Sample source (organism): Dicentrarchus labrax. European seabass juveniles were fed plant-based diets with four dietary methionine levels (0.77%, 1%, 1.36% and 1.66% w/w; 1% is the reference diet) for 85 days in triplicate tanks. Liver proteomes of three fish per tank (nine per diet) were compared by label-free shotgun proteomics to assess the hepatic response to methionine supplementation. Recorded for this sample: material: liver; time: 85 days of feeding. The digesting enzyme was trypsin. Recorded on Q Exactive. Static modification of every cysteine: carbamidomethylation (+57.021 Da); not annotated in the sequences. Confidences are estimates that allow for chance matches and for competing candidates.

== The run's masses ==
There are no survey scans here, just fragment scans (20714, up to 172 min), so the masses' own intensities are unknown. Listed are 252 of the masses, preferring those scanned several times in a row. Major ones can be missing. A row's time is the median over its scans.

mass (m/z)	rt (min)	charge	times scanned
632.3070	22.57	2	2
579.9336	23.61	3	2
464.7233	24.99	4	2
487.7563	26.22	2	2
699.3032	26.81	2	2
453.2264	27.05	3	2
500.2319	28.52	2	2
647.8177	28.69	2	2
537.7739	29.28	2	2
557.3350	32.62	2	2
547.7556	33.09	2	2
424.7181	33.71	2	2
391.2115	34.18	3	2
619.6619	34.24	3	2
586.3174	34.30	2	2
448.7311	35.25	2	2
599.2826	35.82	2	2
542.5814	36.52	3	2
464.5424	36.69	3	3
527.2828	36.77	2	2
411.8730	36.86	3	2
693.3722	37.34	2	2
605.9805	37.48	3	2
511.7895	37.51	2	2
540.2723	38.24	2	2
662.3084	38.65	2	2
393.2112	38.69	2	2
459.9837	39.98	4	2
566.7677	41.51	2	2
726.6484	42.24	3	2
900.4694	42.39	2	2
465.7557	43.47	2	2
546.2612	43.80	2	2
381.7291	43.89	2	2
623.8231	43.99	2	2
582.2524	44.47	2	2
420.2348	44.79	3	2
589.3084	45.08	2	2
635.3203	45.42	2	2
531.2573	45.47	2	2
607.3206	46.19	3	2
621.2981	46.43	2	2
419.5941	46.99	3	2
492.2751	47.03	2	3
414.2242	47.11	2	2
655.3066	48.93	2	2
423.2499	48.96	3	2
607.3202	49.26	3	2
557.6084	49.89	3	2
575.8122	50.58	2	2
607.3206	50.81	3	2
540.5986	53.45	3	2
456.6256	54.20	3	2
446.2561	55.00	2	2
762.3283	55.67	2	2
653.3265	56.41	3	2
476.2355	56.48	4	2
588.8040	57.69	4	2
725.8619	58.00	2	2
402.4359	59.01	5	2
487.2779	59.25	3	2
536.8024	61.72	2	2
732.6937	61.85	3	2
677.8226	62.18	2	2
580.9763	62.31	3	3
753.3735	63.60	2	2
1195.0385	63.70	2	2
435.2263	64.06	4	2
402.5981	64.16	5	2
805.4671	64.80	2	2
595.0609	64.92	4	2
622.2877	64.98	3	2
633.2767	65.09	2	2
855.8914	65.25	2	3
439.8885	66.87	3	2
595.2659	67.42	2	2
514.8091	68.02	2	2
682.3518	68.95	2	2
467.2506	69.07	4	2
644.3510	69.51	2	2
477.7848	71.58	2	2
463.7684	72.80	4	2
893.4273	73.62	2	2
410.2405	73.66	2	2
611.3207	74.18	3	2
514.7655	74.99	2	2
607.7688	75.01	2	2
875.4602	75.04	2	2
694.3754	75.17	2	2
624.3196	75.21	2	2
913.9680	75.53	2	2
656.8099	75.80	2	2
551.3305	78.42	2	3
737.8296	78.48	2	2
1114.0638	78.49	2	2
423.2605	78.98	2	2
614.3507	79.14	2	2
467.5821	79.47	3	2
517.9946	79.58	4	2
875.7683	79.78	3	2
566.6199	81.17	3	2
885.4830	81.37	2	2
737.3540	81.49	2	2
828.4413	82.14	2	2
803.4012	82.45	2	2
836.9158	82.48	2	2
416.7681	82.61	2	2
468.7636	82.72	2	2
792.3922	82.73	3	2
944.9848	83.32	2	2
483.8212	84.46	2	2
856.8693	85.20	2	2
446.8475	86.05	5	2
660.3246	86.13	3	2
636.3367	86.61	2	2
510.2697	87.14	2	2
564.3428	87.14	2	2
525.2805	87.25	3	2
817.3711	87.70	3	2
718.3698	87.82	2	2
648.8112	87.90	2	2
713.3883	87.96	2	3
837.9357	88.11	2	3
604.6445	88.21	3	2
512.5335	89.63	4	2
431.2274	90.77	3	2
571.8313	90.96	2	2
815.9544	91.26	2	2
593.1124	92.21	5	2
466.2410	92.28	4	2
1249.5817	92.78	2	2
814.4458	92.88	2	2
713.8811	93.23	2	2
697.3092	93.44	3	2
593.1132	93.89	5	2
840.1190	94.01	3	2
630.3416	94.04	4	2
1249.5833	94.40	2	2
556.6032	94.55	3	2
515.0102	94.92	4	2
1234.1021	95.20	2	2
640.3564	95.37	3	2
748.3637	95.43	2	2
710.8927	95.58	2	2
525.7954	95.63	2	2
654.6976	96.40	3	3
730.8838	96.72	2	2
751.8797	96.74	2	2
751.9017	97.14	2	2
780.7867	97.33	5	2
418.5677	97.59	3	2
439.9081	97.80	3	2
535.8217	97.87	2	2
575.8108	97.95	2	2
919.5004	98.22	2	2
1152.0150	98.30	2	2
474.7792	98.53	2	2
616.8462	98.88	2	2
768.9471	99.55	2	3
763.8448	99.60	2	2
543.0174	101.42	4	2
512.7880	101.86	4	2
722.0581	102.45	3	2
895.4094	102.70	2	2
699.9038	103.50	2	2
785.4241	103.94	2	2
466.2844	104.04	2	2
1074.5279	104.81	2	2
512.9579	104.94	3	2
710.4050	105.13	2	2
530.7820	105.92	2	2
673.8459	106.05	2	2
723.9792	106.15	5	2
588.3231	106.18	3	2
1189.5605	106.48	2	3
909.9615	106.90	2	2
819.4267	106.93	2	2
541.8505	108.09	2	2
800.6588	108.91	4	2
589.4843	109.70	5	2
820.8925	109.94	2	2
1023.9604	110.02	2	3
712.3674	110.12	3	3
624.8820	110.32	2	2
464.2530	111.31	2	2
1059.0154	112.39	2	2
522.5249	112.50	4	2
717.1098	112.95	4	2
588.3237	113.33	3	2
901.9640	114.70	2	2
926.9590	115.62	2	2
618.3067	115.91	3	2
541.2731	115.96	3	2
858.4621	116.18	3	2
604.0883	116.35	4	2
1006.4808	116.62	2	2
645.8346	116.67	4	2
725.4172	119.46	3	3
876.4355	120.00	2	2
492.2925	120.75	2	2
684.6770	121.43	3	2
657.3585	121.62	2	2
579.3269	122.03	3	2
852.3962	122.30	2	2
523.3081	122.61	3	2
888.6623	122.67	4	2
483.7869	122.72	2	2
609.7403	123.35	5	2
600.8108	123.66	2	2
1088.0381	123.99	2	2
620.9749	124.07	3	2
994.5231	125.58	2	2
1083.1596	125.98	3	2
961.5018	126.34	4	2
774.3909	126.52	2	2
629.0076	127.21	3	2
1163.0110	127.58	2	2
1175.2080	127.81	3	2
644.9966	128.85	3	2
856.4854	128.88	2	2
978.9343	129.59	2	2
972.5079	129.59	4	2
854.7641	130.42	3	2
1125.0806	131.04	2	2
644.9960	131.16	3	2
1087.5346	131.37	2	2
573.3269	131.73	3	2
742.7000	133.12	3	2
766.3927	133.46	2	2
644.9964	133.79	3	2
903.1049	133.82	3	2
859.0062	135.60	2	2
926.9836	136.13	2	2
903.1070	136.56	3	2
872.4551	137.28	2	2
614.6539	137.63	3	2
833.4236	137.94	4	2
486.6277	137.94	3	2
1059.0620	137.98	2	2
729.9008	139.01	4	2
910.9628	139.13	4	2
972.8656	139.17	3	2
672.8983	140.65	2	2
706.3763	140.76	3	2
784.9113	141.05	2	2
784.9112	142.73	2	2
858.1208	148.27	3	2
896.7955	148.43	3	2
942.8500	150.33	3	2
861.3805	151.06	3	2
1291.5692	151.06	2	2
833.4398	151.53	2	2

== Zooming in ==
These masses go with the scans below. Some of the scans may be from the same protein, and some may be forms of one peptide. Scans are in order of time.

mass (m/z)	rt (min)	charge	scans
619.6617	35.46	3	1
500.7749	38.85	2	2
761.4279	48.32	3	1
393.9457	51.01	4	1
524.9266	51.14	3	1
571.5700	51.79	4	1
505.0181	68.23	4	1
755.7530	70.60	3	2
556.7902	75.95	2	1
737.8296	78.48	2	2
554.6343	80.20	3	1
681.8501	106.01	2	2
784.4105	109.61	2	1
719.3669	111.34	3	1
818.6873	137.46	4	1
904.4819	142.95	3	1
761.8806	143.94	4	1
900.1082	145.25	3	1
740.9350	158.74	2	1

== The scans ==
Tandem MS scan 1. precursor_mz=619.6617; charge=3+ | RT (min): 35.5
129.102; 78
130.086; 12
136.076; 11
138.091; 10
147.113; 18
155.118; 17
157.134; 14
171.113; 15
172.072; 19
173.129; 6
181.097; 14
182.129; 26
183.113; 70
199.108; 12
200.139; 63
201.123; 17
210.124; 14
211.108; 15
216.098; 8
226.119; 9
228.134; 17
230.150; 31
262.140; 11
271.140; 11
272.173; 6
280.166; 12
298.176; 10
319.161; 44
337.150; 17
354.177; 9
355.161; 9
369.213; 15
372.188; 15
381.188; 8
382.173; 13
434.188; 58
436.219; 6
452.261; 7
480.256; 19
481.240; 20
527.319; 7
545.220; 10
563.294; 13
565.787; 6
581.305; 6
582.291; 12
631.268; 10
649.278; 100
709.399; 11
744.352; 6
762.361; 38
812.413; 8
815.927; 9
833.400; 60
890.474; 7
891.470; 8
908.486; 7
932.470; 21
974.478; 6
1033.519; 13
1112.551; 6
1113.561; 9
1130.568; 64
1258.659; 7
Peak identities: 649.278 [y6]; 129.102 [y1-H2O]; 183.113 [internal VT-H2O]; 1130.568 [y11]; 200.139 [a2]; 833.400 [y8]; 434.188 [y4]; 319.161 [y3]; 762.361 [y7]; 230.150 [internal TK]; 932.470 [y9]; 481.240 [b5-NH3]; 172.072 [internal GN]; 480.256 [b5-H2O]; 147.113 [y1]; 201.123 [internal VT]; 228.134 [b2]; 171.113 [internal VA]; 369.213 [internal PTVA]; 211.108 [b2-NH3]; 372.188 [internal GNVT]; 210.124 [b2-H2O]; 181.097 [internal PT-H2O]; 1033.519 [y10]; 382.173 [b4-NH3]; 280.166 [internal PTV-H2O]; 130.086 [y1-NH3]; 582.291 [b6-NH3]; 199.108 [internal PT]; 271.140 [internal VGN]; 262.140 [y2]; 709.399 [b7-H2O]; 298.176 [internal PTV]; 545.220 [y5-NH3]; 631.268 [y6-H2O]; 381.188 [b4-H2O]; 216.098 [internal SQ]; 1258.659 [y12]; 908.486 [b9-NH3]; 581.305 [b6-H2O]; 744.352 [y7-H2O]; 1112.551 [y11-H2O]; 565.787 [y11(2+)]; 173.129 [internal VT-CO]
Ranking:
1. QVGNVTKPTVAISQDGDK (confidence 0.99)
Source protein: Cellular retinoic acid-binding protein 1 (fabp7a, A0A8P4KRT7)

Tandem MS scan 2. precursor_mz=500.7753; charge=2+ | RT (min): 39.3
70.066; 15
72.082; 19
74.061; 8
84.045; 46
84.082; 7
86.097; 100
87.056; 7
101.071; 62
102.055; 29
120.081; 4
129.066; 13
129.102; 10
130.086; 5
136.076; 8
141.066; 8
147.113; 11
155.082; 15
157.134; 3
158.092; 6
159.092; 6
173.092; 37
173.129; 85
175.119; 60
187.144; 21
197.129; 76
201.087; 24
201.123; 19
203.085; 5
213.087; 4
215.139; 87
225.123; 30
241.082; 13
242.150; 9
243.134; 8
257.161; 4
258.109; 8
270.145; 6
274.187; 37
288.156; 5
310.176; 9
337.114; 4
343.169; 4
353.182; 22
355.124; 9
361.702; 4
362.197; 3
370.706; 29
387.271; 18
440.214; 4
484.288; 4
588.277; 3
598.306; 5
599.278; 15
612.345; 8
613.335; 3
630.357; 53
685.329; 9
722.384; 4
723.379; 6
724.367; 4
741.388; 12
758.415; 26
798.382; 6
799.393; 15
Peak identities: 86.097 [imm(L/I)]; 215.139 [a2]; 101.071 [imm(Q)]; 175.119 [y1]; 630.357 [y5]; 84.045 [imm(E-H2O)]; 274.187 [y2]; 225.123 [b2-H2O]; 102.055 [a1]; 370.706 [y6-H2O(2+)]; 758.415 [y6]; 353.182 [b3-H2O]; 72.082 [imm(V)]; 387.271 [y3]; 741.388 [y6-NH3]; 242.150 [internal LQ]; 612.345 [y5-H2O]; 258.109 [internal QE]; 243.134 [b2]; 87.056 [imm(N)]; 158.092 [y1-NH3]; 484.288 [y4-NH3]; 257.161 [y2-NH3]; 613.335 [y5-NH3]
Ranking:
1. ELQENLVR (confidence 0.98)
Source protein: Histidine ammonia-lyase (hal, A0A8C4IAH0)

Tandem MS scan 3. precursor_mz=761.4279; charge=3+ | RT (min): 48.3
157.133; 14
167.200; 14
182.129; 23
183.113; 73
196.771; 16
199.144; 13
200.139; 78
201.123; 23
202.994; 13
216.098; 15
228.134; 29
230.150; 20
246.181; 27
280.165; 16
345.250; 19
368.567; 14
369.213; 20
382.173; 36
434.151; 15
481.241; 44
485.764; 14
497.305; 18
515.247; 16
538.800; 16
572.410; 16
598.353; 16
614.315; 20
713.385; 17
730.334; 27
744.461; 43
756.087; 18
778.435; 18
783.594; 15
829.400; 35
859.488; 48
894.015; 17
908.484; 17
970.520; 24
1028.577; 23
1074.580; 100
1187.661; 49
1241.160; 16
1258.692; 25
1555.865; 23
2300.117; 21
Compared with scan 1, this peptide measures about 425.30 Da heavier. Shared peaks include scan 1's b2. Shifted by that mass: scan 1's y1 to 572.410 (y5 here), y3 to 744.461 (y7 here), y4 to 859.488 (y8 here), y6 to 1074.580 (y10 here), y7 to 1187.661 (y11 here).
Peak identities: 1074.580 [y10]; 200.139 [a2]; 183.113 [internal VT-H2O]; 1187.661 [y11]; 859.488 [y8]; 481.241 [b5-NH3]; 744.461 [y7]; 382.173 [b4-NH3]; 228.134 [b2]; 246.181 [y2]; 1258.692 [y12]; 970.520 [y9-NH3]; 201.123 [internal VT]; 1555.865 [y15]; 230.150 [internal TK]; 369.213 [internal PTVA]; 345.250 [y3]; 778.435 [y15(2+)]; 908.484 [b9-NH3]; 572.410 [y5]; 216.098 [internal SQ]; 485.764 [y9-NH3(2+)]; 199.144 [internal VV]
Ranking:
1. QVGNVTKPTVAISQDGDKVVVK (confidence 0.90)
Source protein: Cellular retinoic acid-binding protein 1 (fabp7a, A0A8P4KRT7)

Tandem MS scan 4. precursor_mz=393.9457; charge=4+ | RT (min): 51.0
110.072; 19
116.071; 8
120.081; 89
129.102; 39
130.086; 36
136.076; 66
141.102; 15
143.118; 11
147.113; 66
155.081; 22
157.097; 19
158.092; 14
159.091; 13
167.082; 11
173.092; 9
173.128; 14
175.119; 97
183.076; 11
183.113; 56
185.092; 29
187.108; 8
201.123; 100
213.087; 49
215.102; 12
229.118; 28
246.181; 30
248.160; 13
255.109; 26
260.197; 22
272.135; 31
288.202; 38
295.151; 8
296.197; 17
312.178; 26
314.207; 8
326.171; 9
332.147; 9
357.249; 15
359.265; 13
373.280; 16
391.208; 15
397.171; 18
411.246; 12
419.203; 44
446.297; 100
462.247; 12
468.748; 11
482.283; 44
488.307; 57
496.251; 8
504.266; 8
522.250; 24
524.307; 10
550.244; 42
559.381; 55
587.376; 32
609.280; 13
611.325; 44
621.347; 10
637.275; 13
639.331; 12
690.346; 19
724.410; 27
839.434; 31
Peak identities: 175.119 [y1]; 120.081 [imm(F)]; 419.203 [b3]; 482.283 [y4]; 611.325 [y5]; 550.244 [b4]; 272.135 [b2]; 839.434 [y7]; 724.410 [y6]; 312.178 [y2]; 255.109 [b2-NH3]; 522.250 [a4]; 110.072 [imm(H)]; 391.208 [a3]; 158.092 [y1-NH3]; 609.280 [a5]; 637.275 [b5]; 411.246 [y3]; 468.748 [y8(2+)]; 326.171 [internal PDI]; 295.151 [y2-NH3]
Ranking:
1. DRFMSPDIEAVHR (confidence 0.99)
Source protein: Histidine ammonia-lyase (hal, A0A8C4IAH0)

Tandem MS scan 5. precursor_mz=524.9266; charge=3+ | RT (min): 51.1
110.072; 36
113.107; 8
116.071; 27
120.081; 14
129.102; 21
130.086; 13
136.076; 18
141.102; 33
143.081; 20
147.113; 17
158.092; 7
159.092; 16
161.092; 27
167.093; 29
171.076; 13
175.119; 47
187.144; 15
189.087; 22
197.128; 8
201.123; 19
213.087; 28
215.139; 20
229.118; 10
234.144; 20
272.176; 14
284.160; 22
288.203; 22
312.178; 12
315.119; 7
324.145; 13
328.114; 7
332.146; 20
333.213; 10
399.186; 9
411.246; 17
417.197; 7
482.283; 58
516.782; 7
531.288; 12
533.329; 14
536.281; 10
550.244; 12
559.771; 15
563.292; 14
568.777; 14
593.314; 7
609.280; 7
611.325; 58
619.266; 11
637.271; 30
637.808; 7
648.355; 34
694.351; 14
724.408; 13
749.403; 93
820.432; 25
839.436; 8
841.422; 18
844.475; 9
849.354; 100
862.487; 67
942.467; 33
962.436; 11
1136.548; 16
Same neutral mass as scan 4, at another charge and at about the same time. The peaks in common include scan 4's b5, y1, y2, y3, y4, y5, y6 and y7.
Peak identities: 849.354 [b7]; 482.283 [y4]; 611.325 [y5]; 175.119 [y1]; 110.072 [imm(H)]; 637.271 [b5]; 411.246 [y3]; 1136.548 [y10-H2O]; 568.777 [y10-H2O(2+)]; 120.081 [imm(F)]; 724.408 [y6]; 312.178 [y2]; 550.244 [b4]; 619.266 [b5-H2O]; 962.436 [b8]; 839.436 [y7]; 609.280 [a5]; 593.314 [y5-H2O]; 158.092 [y1-NH3]
Ranking:
1. DRFMSPDIEAVHR (confidence 0.99)
Source protein: Histidine ammonia-lyase (hal, A0A8C4IAH0)
Probable co-eluting peptide: STLTDSLVSK (2+, m/z 525.79): 147.113 [y1]; 189.087 [b2]; 234.144 [y2]; 333.213 [y3]; 533.329 [y5]; 648.355 [y6]; 749.403 [y7]; 862.487 [y8]

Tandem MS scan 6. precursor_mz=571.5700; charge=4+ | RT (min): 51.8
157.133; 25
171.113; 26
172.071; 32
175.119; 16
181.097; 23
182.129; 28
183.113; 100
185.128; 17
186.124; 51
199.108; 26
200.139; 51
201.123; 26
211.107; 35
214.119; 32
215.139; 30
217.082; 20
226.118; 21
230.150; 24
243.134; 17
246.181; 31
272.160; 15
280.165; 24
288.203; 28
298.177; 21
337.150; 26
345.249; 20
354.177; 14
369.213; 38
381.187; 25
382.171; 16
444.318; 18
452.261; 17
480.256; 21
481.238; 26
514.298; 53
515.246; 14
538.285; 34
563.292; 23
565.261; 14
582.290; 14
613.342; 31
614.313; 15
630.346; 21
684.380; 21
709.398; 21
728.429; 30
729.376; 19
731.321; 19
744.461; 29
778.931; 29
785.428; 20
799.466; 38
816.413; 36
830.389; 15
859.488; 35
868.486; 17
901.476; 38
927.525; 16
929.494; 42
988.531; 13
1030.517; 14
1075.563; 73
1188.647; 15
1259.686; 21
Compared with scan 3, this peptide measures about 0.99 Da heavier. The peaks in common include that scan's y2, y3, y7 and y8. Shifted by that mass, divided by the ion's charge: scan 3's y10 to 1075.563, y11 to 1188.647, y12 to 1259.686, y15(2+) to 778.931.
Peak identities: 1075.563 [y10]; 200.139 [a2]; 369.213 [internal PTVA]; 859.488 [y8]; 211.107 [b2-NH3]; 538.285 [y10(2+)]; 246.181 [y2]; 778.931 [y15(2+)]; 744.461 [y7]; 481.238 [b5-NH3]; 381.187 [b4-H2O]; 280.165 [internal PTV-H2O]; 480.256 [b5-H2O]; 298.177 [internal PTV]; 1259.686 [y12]; 630.346 [y12(2+)]; 709.398 [b7-H2O]; 345.249 [y3]; 444.318 [y4]; 382.171 [b4-NH3]; 272.160 [internal TVA]; 1188.647 [y11]; 582.290 [b6-NH3]; 988.531 [y9]
Ranking:
1. QVGNVTKPTVAISQ(+0.98)DGDKVVVK (confidence 0.90)
Source protein: Cellular retinoic acid-binding protein 1 (fabp7a, A0A8P4KRT7)

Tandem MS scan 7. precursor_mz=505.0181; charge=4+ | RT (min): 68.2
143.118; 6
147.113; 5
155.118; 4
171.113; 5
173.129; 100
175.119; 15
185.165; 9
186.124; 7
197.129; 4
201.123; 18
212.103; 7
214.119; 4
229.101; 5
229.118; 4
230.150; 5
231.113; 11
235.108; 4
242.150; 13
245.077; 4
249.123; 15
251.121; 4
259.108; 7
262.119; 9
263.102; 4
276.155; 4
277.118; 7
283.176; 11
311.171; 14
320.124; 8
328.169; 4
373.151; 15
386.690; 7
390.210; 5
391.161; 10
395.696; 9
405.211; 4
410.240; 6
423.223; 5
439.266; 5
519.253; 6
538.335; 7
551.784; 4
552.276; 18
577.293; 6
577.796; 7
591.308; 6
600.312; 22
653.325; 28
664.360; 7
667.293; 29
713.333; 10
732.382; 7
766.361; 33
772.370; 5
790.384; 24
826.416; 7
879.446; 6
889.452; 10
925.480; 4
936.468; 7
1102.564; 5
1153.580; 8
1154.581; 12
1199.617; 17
Peak identities: 173.129 [a2]; 653.325 [y5]; 790.384 [y6]; 600.312 [y11(2+)]; 201.123 [b2]; 552.276 [y4]; 1199.617 [y11]; 373.151 [internal EFN-H2O]; 249.123 [internal TF]; 175.119 [y1]; 311.171 [internal PGGV]; 283.176 [internal KPG]; 231.113 [internal TF-H2O]; 889.452 [y7]; 391.161 [internal EFN]; 262.119 [internal FN]; 395.696 [y6(2+)]; 186.124 [internal NV-CO]; 664.360 [y12(2+)]; 212.103 [internal PGG]; 277.118 [internal EF]; 259.108 [internal EF-H2O]; 386.690 [y6-H2O(2+)]; 591.308 [y11-H2O(2+)]; 410.240 [internal PGGVV]; 772.370 [y6-H2O]; 1102.564 [y10]; 439.266 [internal NVKP]; 405.211 [y3]; 214.119 [internal NV]; 229.118 [internal VE]; 551.784 [y10(2+)]
Ranking:
1. TVEFNVKPGGVVHTFTER (confidence 0.99)
Source protein: Myeloid-derived growth factor (mydgf, A0A8C4HGZ6)
Probable co-eluting peptide: AGLVDEFEK (2+, m/z 504.26): 147.113 [y1]; 242.150 [b3]; 276.155 [y2]; 423.223 [y3]; 667.293 [y5]; 766.361 [y6]; 879.446 [y7]; 936.468 [y8]

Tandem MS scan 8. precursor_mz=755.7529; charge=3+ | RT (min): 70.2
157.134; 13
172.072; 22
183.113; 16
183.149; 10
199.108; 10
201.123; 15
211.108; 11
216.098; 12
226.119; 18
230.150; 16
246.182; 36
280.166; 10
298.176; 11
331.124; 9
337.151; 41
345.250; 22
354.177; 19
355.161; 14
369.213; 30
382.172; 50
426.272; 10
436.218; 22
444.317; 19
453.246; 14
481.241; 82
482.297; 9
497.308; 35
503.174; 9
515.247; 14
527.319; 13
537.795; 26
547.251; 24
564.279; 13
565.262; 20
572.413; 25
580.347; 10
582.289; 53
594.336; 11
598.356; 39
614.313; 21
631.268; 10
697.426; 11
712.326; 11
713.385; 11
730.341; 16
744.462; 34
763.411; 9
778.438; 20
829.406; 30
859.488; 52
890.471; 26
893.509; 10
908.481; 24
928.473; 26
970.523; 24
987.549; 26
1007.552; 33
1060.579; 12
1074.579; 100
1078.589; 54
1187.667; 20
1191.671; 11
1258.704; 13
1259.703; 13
Relative to scan 3, this peptide measures about 17.03 Da lighter. Shared peaks include that scan's y3, y5, y7, y8, y10, y11, y12 and y15(2+). Moved by the same mass: scan 3's b2 to 211.108.
Peak identities: 1074.579 [y10]; 481.241 [b5]; 1078.589 [b11]; 582.289 [b6]; 859.488 [y8]; 382.172 [b4]; 246.182 [y2]; 744.462 [y7]; 1007.552 [b10]; 369.213 [internal PTVA]; 987.549 [y9]; 890.471 [b9-H2O]; 537.795 [y10(2+)]; 572.413 [y5]; 908.481 [b9]; 970.523 [y9-NH3]; 345.250 [y3]; 172.072 [internal GN]; 1187.667 [y11]; 565.262 [b6-NH3]; 778.438 [y15(2+)]; 354.177 [a4]; 444.317 [y4]; 230.150 [internal TK]; 183.113 [a2]; 201.123 [internal VT]; 453.246 [a5]; 564.279 [b6-H2O]; 1259.703 [y12 isotope]; 1258.704 [y12]; 216.098 [internal SQ]; 1060.579 [b11-H2O]; 1191.671 [b12]; 298.176 [internal PTV]; 211.108 [b2]; 594.336 [y11(2+)]; 280.166 [internal PTV-H2O]; 199.108 [internal PT]; 426.272 [internal VTKP]; 331.124 [internal SQD]; 482.297 [internal PTVAI]
Ranking:
1. (-17.03)-QVGNVTKPTVAISQDGDKVVVK (confidence 0.99)
Source protein: Cellular retinoic acid-binding protein 1 (fabp7a, A0A8P4KRT7)

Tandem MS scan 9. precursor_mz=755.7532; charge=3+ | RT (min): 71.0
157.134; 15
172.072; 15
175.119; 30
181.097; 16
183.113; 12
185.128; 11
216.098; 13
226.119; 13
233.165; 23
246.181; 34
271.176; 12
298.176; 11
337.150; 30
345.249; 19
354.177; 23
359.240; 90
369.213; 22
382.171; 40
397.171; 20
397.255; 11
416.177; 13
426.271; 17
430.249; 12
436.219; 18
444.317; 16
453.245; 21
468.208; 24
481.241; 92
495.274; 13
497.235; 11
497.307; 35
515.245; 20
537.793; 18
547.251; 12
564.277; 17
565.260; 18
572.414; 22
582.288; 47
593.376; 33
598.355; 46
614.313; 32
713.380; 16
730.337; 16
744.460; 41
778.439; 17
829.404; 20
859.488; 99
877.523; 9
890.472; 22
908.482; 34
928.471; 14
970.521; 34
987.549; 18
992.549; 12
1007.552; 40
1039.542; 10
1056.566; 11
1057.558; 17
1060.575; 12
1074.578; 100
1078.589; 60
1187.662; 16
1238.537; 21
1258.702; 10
Same precursor as scan 8. The peaks in common include scan 8's y7, y8, y9, y10, y10(2+), y11, y12 and y15(2+).
Peak identities: 1074.578 [y10]; 859.488 [y8]; 481.241 [b5]; 1078.589 [b11]; 582.288 [b6]; 744.460 [y7]; 382.171 [b4]; 1007.552 [b10]; 246.181 [y2]; 908.482 [b9]; 970.521 [y9-NH3]; 354.177 [a4]; 890.472 [b9-H2O]; 369.213 [internal PTVA]; 572.414 [y5]; 453.245 [a5]; 345.249 [y3]; 537.793 [y10(2+)]; 987.549 [y9]; 565.260 [b6-NH3]; 426.271 [internal VTKP]; 564.277 [b6-H2O]; 778.439 [y15(2+)]; 1057.558 [y10-NH3]; 1187.662 [y11]; 444.317 [y4]; 157.134 [internal AI-CO]; 172.072 [internal GN]; 216.098 [internal SQ]; 416.177 [internal DGDK]; 495.274 [b10-H2O(2+)]; 183.113 [a2]; 1060.575 [b11-H2O]; 430.249 [y8(2+)]; 1056.566 [y10-H2O]; 185.128 [internal AI]; 298.176 [internal PTV]; 1258.702 [y12]
Ranking:
1. (-17.03)-QVGNVTKPTVAISQDGDKVVVK (confidence 0.99)
Source protein: Cellular retinoic acid-binding protein 1 (fabp7a, A0A8P4KRT7)

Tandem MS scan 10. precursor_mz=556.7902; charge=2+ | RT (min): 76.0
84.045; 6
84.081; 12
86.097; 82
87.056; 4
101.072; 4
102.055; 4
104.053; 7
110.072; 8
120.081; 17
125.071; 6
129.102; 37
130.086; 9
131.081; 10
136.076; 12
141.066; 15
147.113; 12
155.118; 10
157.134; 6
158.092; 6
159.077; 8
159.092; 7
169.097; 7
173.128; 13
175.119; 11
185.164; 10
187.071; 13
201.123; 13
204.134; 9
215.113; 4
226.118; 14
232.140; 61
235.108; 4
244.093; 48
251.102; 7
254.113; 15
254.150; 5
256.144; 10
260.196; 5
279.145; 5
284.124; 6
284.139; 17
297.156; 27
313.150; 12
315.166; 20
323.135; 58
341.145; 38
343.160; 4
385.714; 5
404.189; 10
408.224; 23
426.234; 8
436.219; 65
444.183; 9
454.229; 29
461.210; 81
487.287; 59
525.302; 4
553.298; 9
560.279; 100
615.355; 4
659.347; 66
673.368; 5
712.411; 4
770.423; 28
Peak identities: 487.287 [y5]; 244.093 [b3]; 129.102 [y1-H2O]; 770.423 [y7]; 315.166 [a4]; 187.071 [b2]; 84.081 [imm(K-NH3)]; 147.113 [y1]; 204.134 [y2]; 130.086 [y1-NH3]; 159.077 [a2]; 159.092 [imm(W)]; 385.714 [y7(2+)]; 673.368 [y6]; 343.160 [b4]
Ranking:
1. ADGVPWPSVGK (confidence 0.99)
Source protein: Dihydropyrimidine dehydrogenase [NADP(+)] (dpydb, A0A8C4DAH5)

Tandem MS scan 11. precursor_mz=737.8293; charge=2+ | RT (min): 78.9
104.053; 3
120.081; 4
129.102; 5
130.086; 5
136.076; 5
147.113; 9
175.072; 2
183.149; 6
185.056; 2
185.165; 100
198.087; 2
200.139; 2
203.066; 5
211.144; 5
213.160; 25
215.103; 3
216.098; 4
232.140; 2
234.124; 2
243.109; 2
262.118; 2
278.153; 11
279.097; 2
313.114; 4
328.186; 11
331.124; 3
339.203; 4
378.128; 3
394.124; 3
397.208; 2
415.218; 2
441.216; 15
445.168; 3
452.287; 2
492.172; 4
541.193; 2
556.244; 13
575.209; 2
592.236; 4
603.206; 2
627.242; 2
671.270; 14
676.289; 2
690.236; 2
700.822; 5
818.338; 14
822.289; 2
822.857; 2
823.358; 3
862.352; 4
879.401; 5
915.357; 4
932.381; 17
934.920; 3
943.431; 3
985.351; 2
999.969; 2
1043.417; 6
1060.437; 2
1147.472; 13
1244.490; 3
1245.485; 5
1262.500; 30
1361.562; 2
Peak identities: 185.165 [a2]; 1262.500 [y10]; 213.160 [b2]; 932.381 [y7]; 441.216 [y3]; 671.270 [y5]; 818.338 [y6]; 556.244 [y4]; 1147.472 [y9]; 328.186 [b3]; 278.153 [y2]; 147.113 [y1]; 1043.417 [y8-NH3]; 203.066 [internal DS]; 136.076 [imm(Y)]; 1245.485 [y10-H2O isotope]; 129.102 [y1-H2O]; 130.086 [y1-NH3]; 120.081 [imm(F)]; 313.114 [internal DSQ-H2O]; 216.098 [internal SQ]; 492.172 [internal NFDD]; 915.357 [y7-NH3]; 1244.490 [y10-H2O]; 394.124 [internal DDY]; 215.103 [internal VD]; 331.124 [internal DSQ]; 445.168 [internal DSQN]; 378.128 [internal FDD]; 104.053 [imm(M)]; 1060.437 [y8]; 175.072 [internal DS-CO]; 262.118 [internal NF]; 1361.562 [y11]; 279.097 [internal DY]; 185.056 [internal DS-H2O]; 243.109 [internal QN]; 415.218 [b4]; 541.193 [internal FDDY]; 198.087 [internal SQ-H2O]; 234.124 [internal NF-CO]; 397.208 [b4-H2O]
Ranking:
1. LVDSQNFDDYMK (confidence 0.99)
Source protein: Cellular retinoic acid-binding protein 1 (fabp7a, A0A8P4KRT7)

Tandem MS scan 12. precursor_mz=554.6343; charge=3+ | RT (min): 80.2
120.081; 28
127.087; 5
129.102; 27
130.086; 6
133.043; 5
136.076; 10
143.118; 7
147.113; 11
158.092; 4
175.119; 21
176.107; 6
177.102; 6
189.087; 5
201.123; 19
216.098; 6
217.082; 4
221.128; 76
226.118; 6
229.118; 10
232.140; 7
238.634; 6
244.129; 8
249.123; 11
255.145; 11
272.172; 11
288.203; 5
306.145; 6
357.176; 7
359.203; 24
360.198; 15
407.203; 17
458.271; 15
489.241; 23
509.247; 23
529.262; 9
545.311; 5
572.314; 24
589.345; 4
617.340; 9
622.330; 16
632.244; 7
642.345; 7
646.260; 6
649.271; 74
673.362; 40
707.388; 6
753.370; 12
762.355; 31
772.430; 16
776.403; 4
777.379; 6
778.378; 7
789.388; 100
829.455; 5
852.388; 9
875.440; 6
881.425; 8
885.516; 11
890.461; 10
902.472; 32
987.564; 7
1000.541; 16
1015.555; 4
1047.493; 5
Peak identities: 221.128 [a2]; 673.362 [y6]; 120.081 [imm(F)]; 359.203 [y3]; 572.314 [y5]; 175.119 [y1]; 772.430 [y7]; 622.330 [y11(2+)]; 1000.541 [y9]; 458.271 [y4]; 272.172 [y2]; 249.123 [b2]; 255.145 [y2-NH3]; 885.516 [y8]; 890.461 [b8]; 306.145 [b3]; 707.388 [y13(2+)]; 777.379 [b7]; 158.092 [y1-NH3]
Ranking:
1. TFGLDKDLVTNVSPR (confidence 0.99)
Source protein: Dihydropyrimidine dehydrogenase [NADP(+)] (dpydb, A0A8C4DAH5)
Probable co-eluting peptide: RYSPLGDLLCEQGR (3+, m/z 555.28): 232.140 [y2]; 360.198 [y3]; 407.203 [b3]; 489.241 [y4]; 617.340 [b5]; 649.271 [y5]; 762.355 [y6]; 789.388 [b7]; 875.440 [y7]; 902.472 [b8]; 1015.555 [b9]; 1047.493 [y9]

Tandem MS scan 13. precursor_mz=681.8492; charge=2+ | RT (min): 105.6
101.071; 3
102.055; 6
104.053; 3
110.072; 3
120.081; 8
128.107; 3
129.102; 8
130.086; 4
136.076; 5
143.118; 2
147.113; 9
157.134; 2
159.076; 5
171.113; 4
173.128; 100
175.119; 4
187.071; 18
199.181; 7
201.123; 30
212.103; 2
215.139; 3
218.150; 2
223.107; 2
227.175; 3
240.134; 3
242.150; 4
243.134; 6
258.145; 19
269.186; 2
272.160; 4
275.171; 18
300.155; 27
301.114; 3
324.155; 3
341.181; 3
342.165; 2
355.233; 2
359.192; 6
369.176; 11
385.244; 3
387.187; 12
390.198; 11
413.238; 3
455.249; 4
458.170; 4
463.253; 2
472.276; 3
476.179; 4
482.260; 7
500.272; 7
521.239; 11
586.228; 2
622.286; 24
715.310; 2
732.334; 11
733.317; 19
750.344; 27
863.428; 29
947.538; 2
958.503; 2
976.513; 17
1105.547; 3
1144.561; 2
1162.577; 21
Peak identities: 173.128 [a2]; 201.123 [b2]; 300.155 [internal LGE]; 1162.577 [y10]; 258.145 [b3]; 187.071 [internal GE]; 976.513 [y8]; 387.187 [b4]; 369.176 [b4-H2O]; 147.113 [y1]; 129.102 [y1-H2O]; 102.055 [imm(E)]; 359.192 [a4]; 159.076 [internal GE-CO]; 171.113 [internal LG]; 130.086 [y1-NH3]; 240.134 [b3-H2O]; 101.071 [imm(Q)]; 1105.547 [y9]; 104.053 [imm(M)]; 1144.561 [y10-H2O]; 958.503 [y8-H2O]; 143.118 [internal LG-CO]
Ranking:
1. SLGEQKEALMEK (confidence 0.55)
Source protein: Formin-like 1a (fmnl1a, A0A8C4NPP3), if the peptide is right

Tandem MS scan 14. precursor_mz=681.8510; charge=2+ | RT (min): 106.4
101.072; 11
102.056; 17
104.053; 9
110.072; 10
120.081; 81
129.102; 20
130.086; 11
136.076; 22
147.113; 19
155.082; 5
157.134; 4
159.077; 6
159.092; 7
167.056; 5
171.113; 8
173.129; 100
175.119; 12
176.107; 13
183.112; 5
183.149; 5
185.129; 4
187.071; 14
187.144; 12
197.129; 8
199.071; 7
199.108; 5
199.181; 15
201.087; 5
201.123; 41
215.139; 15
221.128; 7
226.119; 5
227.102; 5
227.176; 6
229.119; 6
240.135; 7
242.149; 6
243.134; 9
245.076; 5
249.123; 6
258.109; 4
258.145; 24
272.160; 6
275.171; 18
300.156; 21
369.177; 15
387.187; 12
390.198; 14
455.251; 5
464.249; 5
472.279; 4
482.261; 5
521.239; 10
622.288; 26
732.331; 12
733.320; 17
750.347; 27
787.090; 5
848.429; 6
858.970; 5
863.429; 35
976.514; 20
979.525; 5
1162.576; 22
Peak identities: 173.129 [a2]; 201.123 [b2]; 258.145 [b3]; 1162.576 [y10]; 300.156 [internal LGE]; 129.102 [y1-H2O]; 976.514 [y8]; 147.113 [y1]; 102.056 [imm(E)]; 369.177 [b4-H2O]; 387.187 [b4]; 130.086 [y1-NH3]; 101.072 [imm(Q)]; 104.053 [imm(M)]; 240.135 [b3-H2O]; 183.112 [b2-H2O]
Ranking:
1. SLGEQKEALMEK (confidence 0.55)
Source protein: Formin-like 1a (fmnl1a, A0A8C4NPP3), if the peptide is right

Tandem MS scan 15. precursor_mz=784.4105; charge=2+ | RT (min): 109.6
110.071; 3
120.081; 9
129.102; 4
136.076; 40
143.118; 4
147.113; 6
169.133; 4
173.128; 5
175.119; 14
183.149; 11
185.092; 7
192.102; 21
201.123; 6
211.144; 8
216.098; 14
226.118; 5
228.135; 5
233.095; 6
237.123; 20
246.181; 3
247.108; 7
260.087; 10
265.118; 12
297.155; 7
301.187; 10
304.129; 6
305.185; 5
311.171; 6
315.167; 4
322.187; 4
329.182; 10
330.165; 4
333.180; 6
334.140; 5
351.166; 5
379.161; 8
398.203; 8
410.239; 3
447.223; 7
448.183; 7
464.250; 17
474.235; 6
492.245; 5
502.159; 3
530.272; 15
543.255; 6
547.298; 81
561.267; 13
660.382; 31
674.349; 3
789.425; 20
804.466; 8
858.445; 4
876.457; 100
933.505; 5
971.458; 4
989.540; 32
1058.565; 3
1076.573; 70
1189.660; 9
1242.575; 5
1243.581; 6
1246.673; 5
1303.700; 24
Peak identities: 876.457 [y7]; 547.298 [y4]; 1076.573 [y9]; 136.076 [imm(Y)]; 989.540 [y8]; 660.382 [y5]; 1303.700 [y12]; 237.123 [a2]; 789.425 [y6]; 464.250 [a5]; 530.272 [y4-NH3]; 175.119 [y1]; 216.098 [internal TGG]; 561.267 [b6-H2O]; 265.118 [b2]; 183.149 [internal IP-CO]; 329.182 [internal TGGL]; 120.081 [imm(F)]; 1189.660 [y10]; 379.161 [b4]; 211.144 [internal IP]; 247.108 [b2-H2O]; 304.129 [b3-H2O]; 201.123 [internal LS]; 474.235 [b5-H2O]; 228.135 [internal GGL]; 173.128 [internal LS-CO]; 492.245 [b5]; 1246.673 [y11]; 226.118 [internal PQ]; 351.166 [a4]; 315.167 [internal GGLS]; 330.165 [internal ISE]; 322.187 [y2]; 858.445 [y7-H2O]; 674.349 [b7-H2O]; 1058.565 [y9-H2O]
Ranking:
1. YTGGLSISEIPQFR (confidence 0.99)
Source protein: Dihydropyrimidine dehydrogenase [NADP(+)] (dpydb, A0A8C4DAH5)

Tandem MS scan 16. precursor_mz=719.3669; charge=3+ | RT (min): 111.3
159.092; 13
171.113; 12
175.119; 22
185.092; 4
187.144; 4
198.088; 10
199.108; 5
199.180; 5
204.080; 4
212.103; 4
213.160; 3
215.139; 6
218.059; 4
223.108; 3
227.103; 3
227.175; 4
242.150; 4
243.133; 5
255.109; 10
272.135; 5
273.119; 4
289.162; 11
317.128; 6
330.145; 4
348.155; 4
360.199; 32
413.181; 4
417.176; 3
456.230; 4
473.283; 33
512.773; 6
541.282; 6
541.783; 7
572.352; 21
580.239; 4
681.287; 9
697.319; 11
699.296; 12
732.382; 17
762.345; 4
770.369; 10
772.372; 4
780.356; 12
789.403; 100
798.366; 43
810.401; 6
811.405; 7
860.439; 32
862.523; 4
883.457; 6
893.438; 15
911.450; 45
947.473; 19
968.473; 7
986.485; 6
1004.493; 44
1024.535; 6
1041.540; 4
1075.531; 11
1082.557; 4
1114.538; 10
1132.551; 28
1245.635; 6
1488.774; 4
Peak identities: 789.403 [y7]; 911.450 [b8]; 1004.493 [y10]; 798.366 [b7]; 473.283 [y4]; 360.199 [y3]; 860.439 [y8]; 1132.551 [y12]; 175.119 [y1]; 572.352 [y5]; 947.473 [y9]; 732.382 [y6]; 893.438 [b8-H2O]; 780.356 [b7-H2O]; 171.113 [a2]; 699.296 [b6]; 289.162 [y2]; 697.319 [internal PSYSYV]; 1075.531 [y11]; 770.369 [a7]; 1114.538 [y12-H2O]; 681.287 [b6-H2O]; 1024.535 [b9]; 1245.635 [y13]; 317.128 [internal GCV]; 986.485 [y10-H2O]; 883.457 [a8]; 199.180 [internal II-CO]; 272.135 [y2-NH3]; 199.108 [b2]; 185.092 [internal PS]; 273.119 [internal GAGS]; 242.150 [internal IGA]; 330.145 [internal PSY-H2O]; 227.175 [internal II]; 772.372 [y7-NH3]; 218.059 [internal GC]; 348.155 [internal PSY]; 213.160 [internal VI]
Ranking:
1. TPSYSYVIIGAGSAGCVLANR (confidence 0.99)
Source protein: Choline dehydrogenase (chdh, A0A8P4KQV1)

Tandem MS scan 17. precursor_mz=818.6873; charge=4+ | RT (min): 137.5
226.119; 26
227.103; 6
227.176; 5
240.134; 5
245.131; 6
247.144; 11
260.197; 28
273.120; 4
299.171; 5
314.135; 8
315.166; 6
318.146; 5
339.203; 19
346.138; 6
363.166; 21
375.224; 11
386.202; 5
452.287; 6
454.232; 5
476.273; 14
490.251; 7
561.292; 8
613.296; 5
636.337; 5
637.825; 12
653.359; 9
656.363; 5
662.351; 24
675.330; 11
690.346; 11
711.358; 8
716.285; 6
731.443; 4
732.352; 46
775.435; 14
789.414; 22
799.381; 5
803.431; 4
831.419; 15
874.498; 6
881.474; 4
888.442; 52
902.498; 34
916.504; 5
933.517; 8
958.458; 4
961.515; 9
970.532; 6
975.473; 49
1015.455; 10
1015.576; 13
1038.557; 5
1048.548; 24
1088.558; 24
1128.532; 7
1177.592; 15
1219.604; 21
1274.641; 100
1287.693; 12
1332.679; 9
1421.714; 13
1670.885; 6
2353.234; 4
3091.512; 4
Peak identities: 888.442 [y9]; 975.473 [y10]; 732.352 [y7]; 902.498 [b8]; 260.197 [y2]; 226.119 [internal PQ]; 662.351 [a6]; 1048.548 [y21-NH3(2+)]; 1088.558 [y11]; 789.414 [b7]; 1219.604 [y12]; 339.203 [internal PQL]; 831.419 [y8]; 1015.576 [b9]; 1287.693 [b13]; 247.144 [b2]; 690.346 [b6]; 375.224 [y3]; 675.330 [y6]; 1332.679 [y13]; 961.515 [b19-H2O(2+)]; 490.251 [y4]; 245.131 [internal LM]; 315.166 [internal ADK]; 1670.885 [y16]; 970.532 [b19(2+)]; 874.498 [a8]; 452.287 [internal PQLL]; 227.176 [internal IL]; 386.202 [b7-H2O(2+)]; 299.171 [internal AIN]; 273.120 [internal SGGA]
Ranking:
1. VFADKEVILSGGAINSPQLLMLSGVGNADDLK (confidence 0.99)
Source protein: Choline dehydrogenase (chdh, A0A8P4KQV1)

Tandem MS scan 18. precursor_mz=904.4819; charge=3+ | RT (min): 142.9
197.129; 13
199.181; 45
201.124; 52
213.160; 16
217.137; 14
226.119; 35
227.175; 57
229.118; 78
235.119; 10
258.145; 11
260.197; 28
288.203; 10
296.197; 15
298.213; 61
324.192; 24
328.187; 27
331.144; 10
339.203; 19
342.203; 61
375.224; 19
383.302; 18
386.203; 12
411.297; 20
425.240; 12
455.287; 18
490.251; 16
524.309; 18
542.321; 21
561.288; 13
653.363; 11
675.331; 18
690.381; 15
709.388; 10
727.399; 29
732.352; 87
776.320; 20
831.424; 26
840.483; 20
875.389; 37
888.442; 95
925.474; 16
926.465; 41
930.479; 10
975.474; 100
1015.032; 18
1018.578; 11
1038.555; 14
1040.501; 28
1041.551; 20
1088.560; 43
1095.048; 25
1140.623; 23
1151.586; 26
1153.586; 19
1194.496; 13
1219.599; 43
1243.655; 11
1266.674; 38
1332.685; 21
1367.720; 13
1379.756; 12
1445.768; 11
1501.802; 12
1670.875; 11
Against scan 17, this peptide measures about 560.30 Da lighter. Recurring here: scan 17's y7, y8, y9, y10, y11, y12, y13 and y16. Moved by the same mass: scan 17's b7 to 229.118 (b2 here), b8 to 342.203 (b3 here), b9 to 455.287 (b4 here), b13 to 727.399 (b8 here).
Peak identities: 975.474 [y10]; 888.442 [y9]; 732.352 [y7]; 229.118 [b2]; 342.203 [b3]; 227.175 [internal IL]; 201.124 [a2]; 199.181 [internal IL-CO]; 1088.560 [y11]; 1219.599 [y12]; 1266.674 [b13]; 226.119 [internal PQ]; 727.399 [b8]; 260.197 [y2]; 831.424 [y8]; 324.192 [b3-H2O]; 1332.685 [y13]; 542.321 [b5]; 1041.551 [b11]; 840.483 [b9]; 339.203 [internal PQL]; 375.224 [y3]; 455.287 [b4]; 675.331 [y6]; 524.309 [b5-H2O]; 213.160 [internal VI]; 490.251 [y4]; 561.288 [y5]; 386.203 [internal AINS]; 1379.756 [b14]; 258.145 [internal LSG]; 1445.768 [y14]; 1670.875 [y16]; 709.388 [b8-H2O]
Ranking:
1. EVILSGGAINSPQLLMLSGVGNADDLK (confidence 0.99)
Source protein: Choline dehydrogenase (chdh, A0A8P4KQV1)

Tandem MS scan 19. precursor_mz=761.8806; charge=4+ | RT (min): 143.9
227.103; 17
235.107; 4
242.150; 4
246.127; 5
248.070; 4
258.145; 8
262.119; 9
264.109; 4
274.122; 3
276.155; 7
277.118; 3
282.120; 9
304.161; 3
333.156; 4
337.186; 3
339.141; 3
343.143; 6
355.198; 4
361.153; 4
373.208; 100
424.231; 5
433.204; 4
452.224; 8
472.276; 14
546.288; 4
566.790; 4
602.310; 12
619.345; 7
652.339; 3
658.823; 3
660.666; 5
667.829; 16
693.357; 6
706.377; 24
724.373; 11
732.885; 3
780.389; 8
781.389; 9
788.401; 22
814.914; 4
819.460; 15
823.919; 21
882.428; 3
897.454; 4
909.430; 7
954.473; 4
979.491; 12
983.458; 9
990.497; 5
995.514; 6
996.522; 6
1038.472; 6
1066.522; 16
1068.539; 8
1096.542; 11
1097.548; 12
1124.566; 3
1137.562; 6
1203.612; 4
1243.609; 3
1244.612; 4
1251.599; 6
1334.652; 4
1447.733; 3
Peak identities: 373.208 [y3]; 706.377 [y6]; 788.401 [b15(2+)]; 823.919 [b16(2+)]; 227.103 [internal PE]; 1066.522 [y9]; 667.829 [b13(2+)]; 819.460 [y7]; 472.276 [y4]; 979.491 [y8]; 602.310 [b12(2+)]; 724.373 [b14(2+)]; 262.119 [internal FN]; 781.389 [b8]; 282.120 [b3]; 258.145 [y2-H2O]; 452.224 [b5]; 619.345 [y5]; 276.155 [y2]; 996.522 [b10 isotope]; 1137.562 [y10]; 995.514 [b10]; 343.143 [internal SCL-H2O]; 1251.599 [y11]; 246.127 [internal CL-CO]; 424.231 [a5]; 355.198 [y3-H2O]; 235.107 [internal SF]; 566.790 [b11(2+)]; 242.150 [internal IQ]; 897.454 [b17(2+)]; 264.109 [b3-H2O]; 248.070 [internal SC]; 1334.652 [b13]; 361.153 [internal SCL]; 1203.612 [b12]; 954.473 [b18(2+)]; 1244.612 [y22-H2O(2+)]; 814.914 [b16-H2O(2+)]; 333.156 [internal AFN]; 1447.733 [b14]; 339.141 [b4]; 882.428 [b9]; 274.122 [internal CL]; 652.339 [b7]; 658.823 [b13-H2O(2+)]
Ranking:
1. GHSGISLETLHAMIQAFNASCLSFVPEK (confidence 0.99)
Source protein: Histidine ammonia-lyase (hal, A0A8C4IAH0)

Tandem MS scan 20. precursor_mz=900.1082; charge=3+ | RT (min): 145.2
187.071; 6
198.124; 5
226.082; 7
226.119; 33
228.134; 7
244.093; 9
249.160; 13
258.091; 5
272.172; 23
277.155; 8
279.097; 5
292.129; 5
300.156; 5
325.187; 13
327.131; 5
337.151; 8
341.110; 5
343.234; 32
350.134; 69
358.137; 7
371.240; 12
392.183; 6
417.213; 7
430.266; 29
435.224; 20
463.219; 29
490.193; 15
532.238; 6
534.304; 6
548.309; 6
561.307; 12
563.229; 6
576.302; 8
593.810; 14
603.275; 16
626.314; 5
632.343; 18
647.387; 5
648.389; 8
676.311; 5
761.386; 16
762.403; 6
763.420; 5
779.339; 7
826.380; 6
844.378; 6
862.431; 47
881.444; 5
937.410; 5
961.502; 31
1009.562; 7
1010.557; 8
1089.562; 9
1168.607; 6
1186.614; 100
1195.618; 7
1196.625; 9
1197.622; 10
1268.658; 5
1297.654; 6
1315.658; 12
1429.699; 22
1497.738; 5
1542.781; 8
Peak identities: 1186.614 [y11]; 350.134 [b3]; 862.431 [y8]; 226.119 [internal PQ]; 343.234 [y3]; 961.502 [y9]; 463.219 [b4]; 430.266 [y4]; 1429.699 [y13]; 435.224 [a4]; 632.343 [y6]; 761.386 [y7]; 593.810 [y11(2+)]; 325.187 [internal PQV]; 249.160 [internal YI-CO]; 1315.658 [y12]; 561.307 [y5]; 1089.562 [y10]; 244.093 [internal NE]; 277.155 [internal YI]; 576.302 [b5]; 1542.781 [y14]; 228.134 [internal LN]; 226.082 [internal NE-H2O]; 187.071 [b2]; 1297.654 [y12-H2O]; 392.183 [internal DYI]; 1168.607 [y11-H2O]; 548.309 [a5]; 881.444 [b8]; 279.097 [internal DY]; 626.314 [internal PQVTEA]; 198.124 [internal PQ-CO]; 292.129 [internal FGS]
Ranking:
1. ADYIISAFGSMLNEPQVTEAMSPVK (confidence 0.99)
Source protein: Dihydropyrimidine dehydrogenase [NADP(+)] (dpydb, A0A8C4DAH5)

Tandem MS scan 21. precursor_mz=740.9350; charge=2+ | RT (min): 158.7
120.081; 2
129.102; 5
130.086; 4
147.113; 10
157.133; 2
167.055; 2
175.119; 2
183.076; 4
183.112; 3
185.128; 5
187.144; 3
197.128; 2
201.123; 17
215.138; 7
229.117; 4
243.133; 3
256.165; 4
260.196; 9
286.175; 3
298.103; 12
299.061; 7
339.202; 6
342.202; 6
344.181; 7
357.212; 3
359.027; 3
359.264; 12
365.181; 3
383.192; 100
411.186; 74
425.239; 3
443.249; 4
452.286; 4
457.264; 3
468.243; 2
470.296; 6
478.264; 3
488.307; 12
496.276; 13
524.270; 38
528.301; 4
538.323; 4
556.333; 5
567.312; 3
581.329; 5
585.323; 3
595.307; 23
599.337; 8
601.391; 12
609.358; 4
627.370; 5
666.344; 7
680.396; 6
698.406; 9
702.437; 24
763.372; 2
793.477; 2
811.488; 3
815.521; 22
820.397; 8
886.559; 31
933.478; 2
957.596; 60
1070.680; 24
Peak identities: 383.192 [a4]; 411.186 [b4]; 957.596 [y9]; 524.270 [b5]; 886.559 [y8]; 702.437 [y6]; 1070.680 [y10]; 595.307 [b6]; 815.521 [y7]; 201.123 [internal DI-CO]; 496.276 [a5]; 359.264 [y3]; 298.103 [b3]; 488.307 [y4]; 601.391 [y5]; 147.113 [y1]; 260.196 [y2]; 666.344 [b7]; 215.138 [internal LT]; 344.181 [internal TLE]; 342.202 [internal DII]; 470.296 [y4-H2O]; 129.102 [y1-H2O]; 185.128 [internal IA]; 229.117 [internal DI]; 130.086 [y1-NH3]; 443.249 [internal TLEV]; 256.165 [internal IAA]; 183.076 [b2]; 457.264 [internal LTLE]; 187.144 [internal LT-CO]; 286.175 [internal ALT]; 243.133 [internal LE]; 357.212 [internal AALT]; 567.312 [a6]; 197.128 [internal LT-H2O]; 157.133 [internal IA-CO]
Ranking:
1. (-17.03)-QADIIAALTLEVLK (confidence 0.99)
Source protein: Histidine ammonia-lyase (hal, A0A8C4IAH0)

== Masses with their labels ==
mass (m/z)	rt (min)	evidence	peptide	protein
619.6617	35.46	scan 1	QVGNVTKPTVAISQDGDK	fabp7a
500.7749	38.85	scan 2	ELQENLVR	hal
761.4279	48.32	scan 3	QVGNVTKPTVAISQDGDKVVVK	fabp7a
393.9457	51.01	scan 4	DRFMSPDIEAVHR	hal
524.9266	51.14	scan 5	DRFMSPDIEAVHR	hal
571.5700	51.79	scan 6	QVGNVTKPTVAISQ(+0.98)DGDKVVVK	fabp7a
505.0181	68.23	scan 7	TVEFNVKPGGVVHTFTER	mydgf
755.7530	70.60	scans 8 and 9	(-17.03)-QVGNVTKPTVAISQDGDKVVVK	fabp7a
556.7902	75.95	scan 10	ADGVPWPSVGK	dpydb
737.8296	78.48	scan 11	LVDSQNFDDYMK	fabp7a
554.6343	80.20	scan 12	TFGLDKDLVTNVSPR	dpydb
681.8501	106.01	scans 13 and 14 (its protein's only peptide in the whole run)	SLGEQKEALMEK (uncertain)	fmnl1a, if the peptide is right (rests on one peptide)
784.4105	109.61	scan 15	YTGGLSISEIPQFR	dpydb
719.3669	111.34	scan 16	TPSYSYVIIGAGSAGCVLANR	chdh
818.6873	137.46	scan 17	VFADKEVILSGGAINSPQLLMLSGVGNADDLK	chdh
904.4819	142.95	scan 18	EVILSGGAINSPQLLMLSGVGNADDLK	chdh
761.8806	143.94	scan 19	GHSGISLETLHAMIQAFNASCLSFVPEK	hal
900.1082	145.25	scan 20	ADYIISAFGSMLNEPQVTEAMSPVK	dpydb
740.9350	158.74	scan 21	(-17.03)-QADIIAALTLEVLK	hal

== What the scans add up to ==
- Scans 1, 3, 6, 8, 9 and 11: 3 peptides of Cellular retinoic acid-binding protein 1 (fabp7a, A0A8P4KRT7). These scans cover residues 11-22 and 32-53 of its 132 residues.
- Scans 2, 4, 5, 19 and 21: 4 peptides of Histidine ammonia-lyase (hal, A0A8C4IAH0). These scans cover residues 185-192, 221-248, 329-342 and 593-605 of its 654 residues.
- Scans 10, 12, 15 and 20: 4 peptides of Dihydropyrimidine dehydrogenase [NADP(+)] (dpydb, A0A8C4DAH5). These scans cover residues 219-232, 428-452, 572-586 and 743-753 of its 1025 residues.
- Scans 16, 17 and 18: 3 peptides of Choline dehydrogenase (chdh, A0A8P4KQV1). These scans cover residues 68-88 and 316-347 of its 624 residues.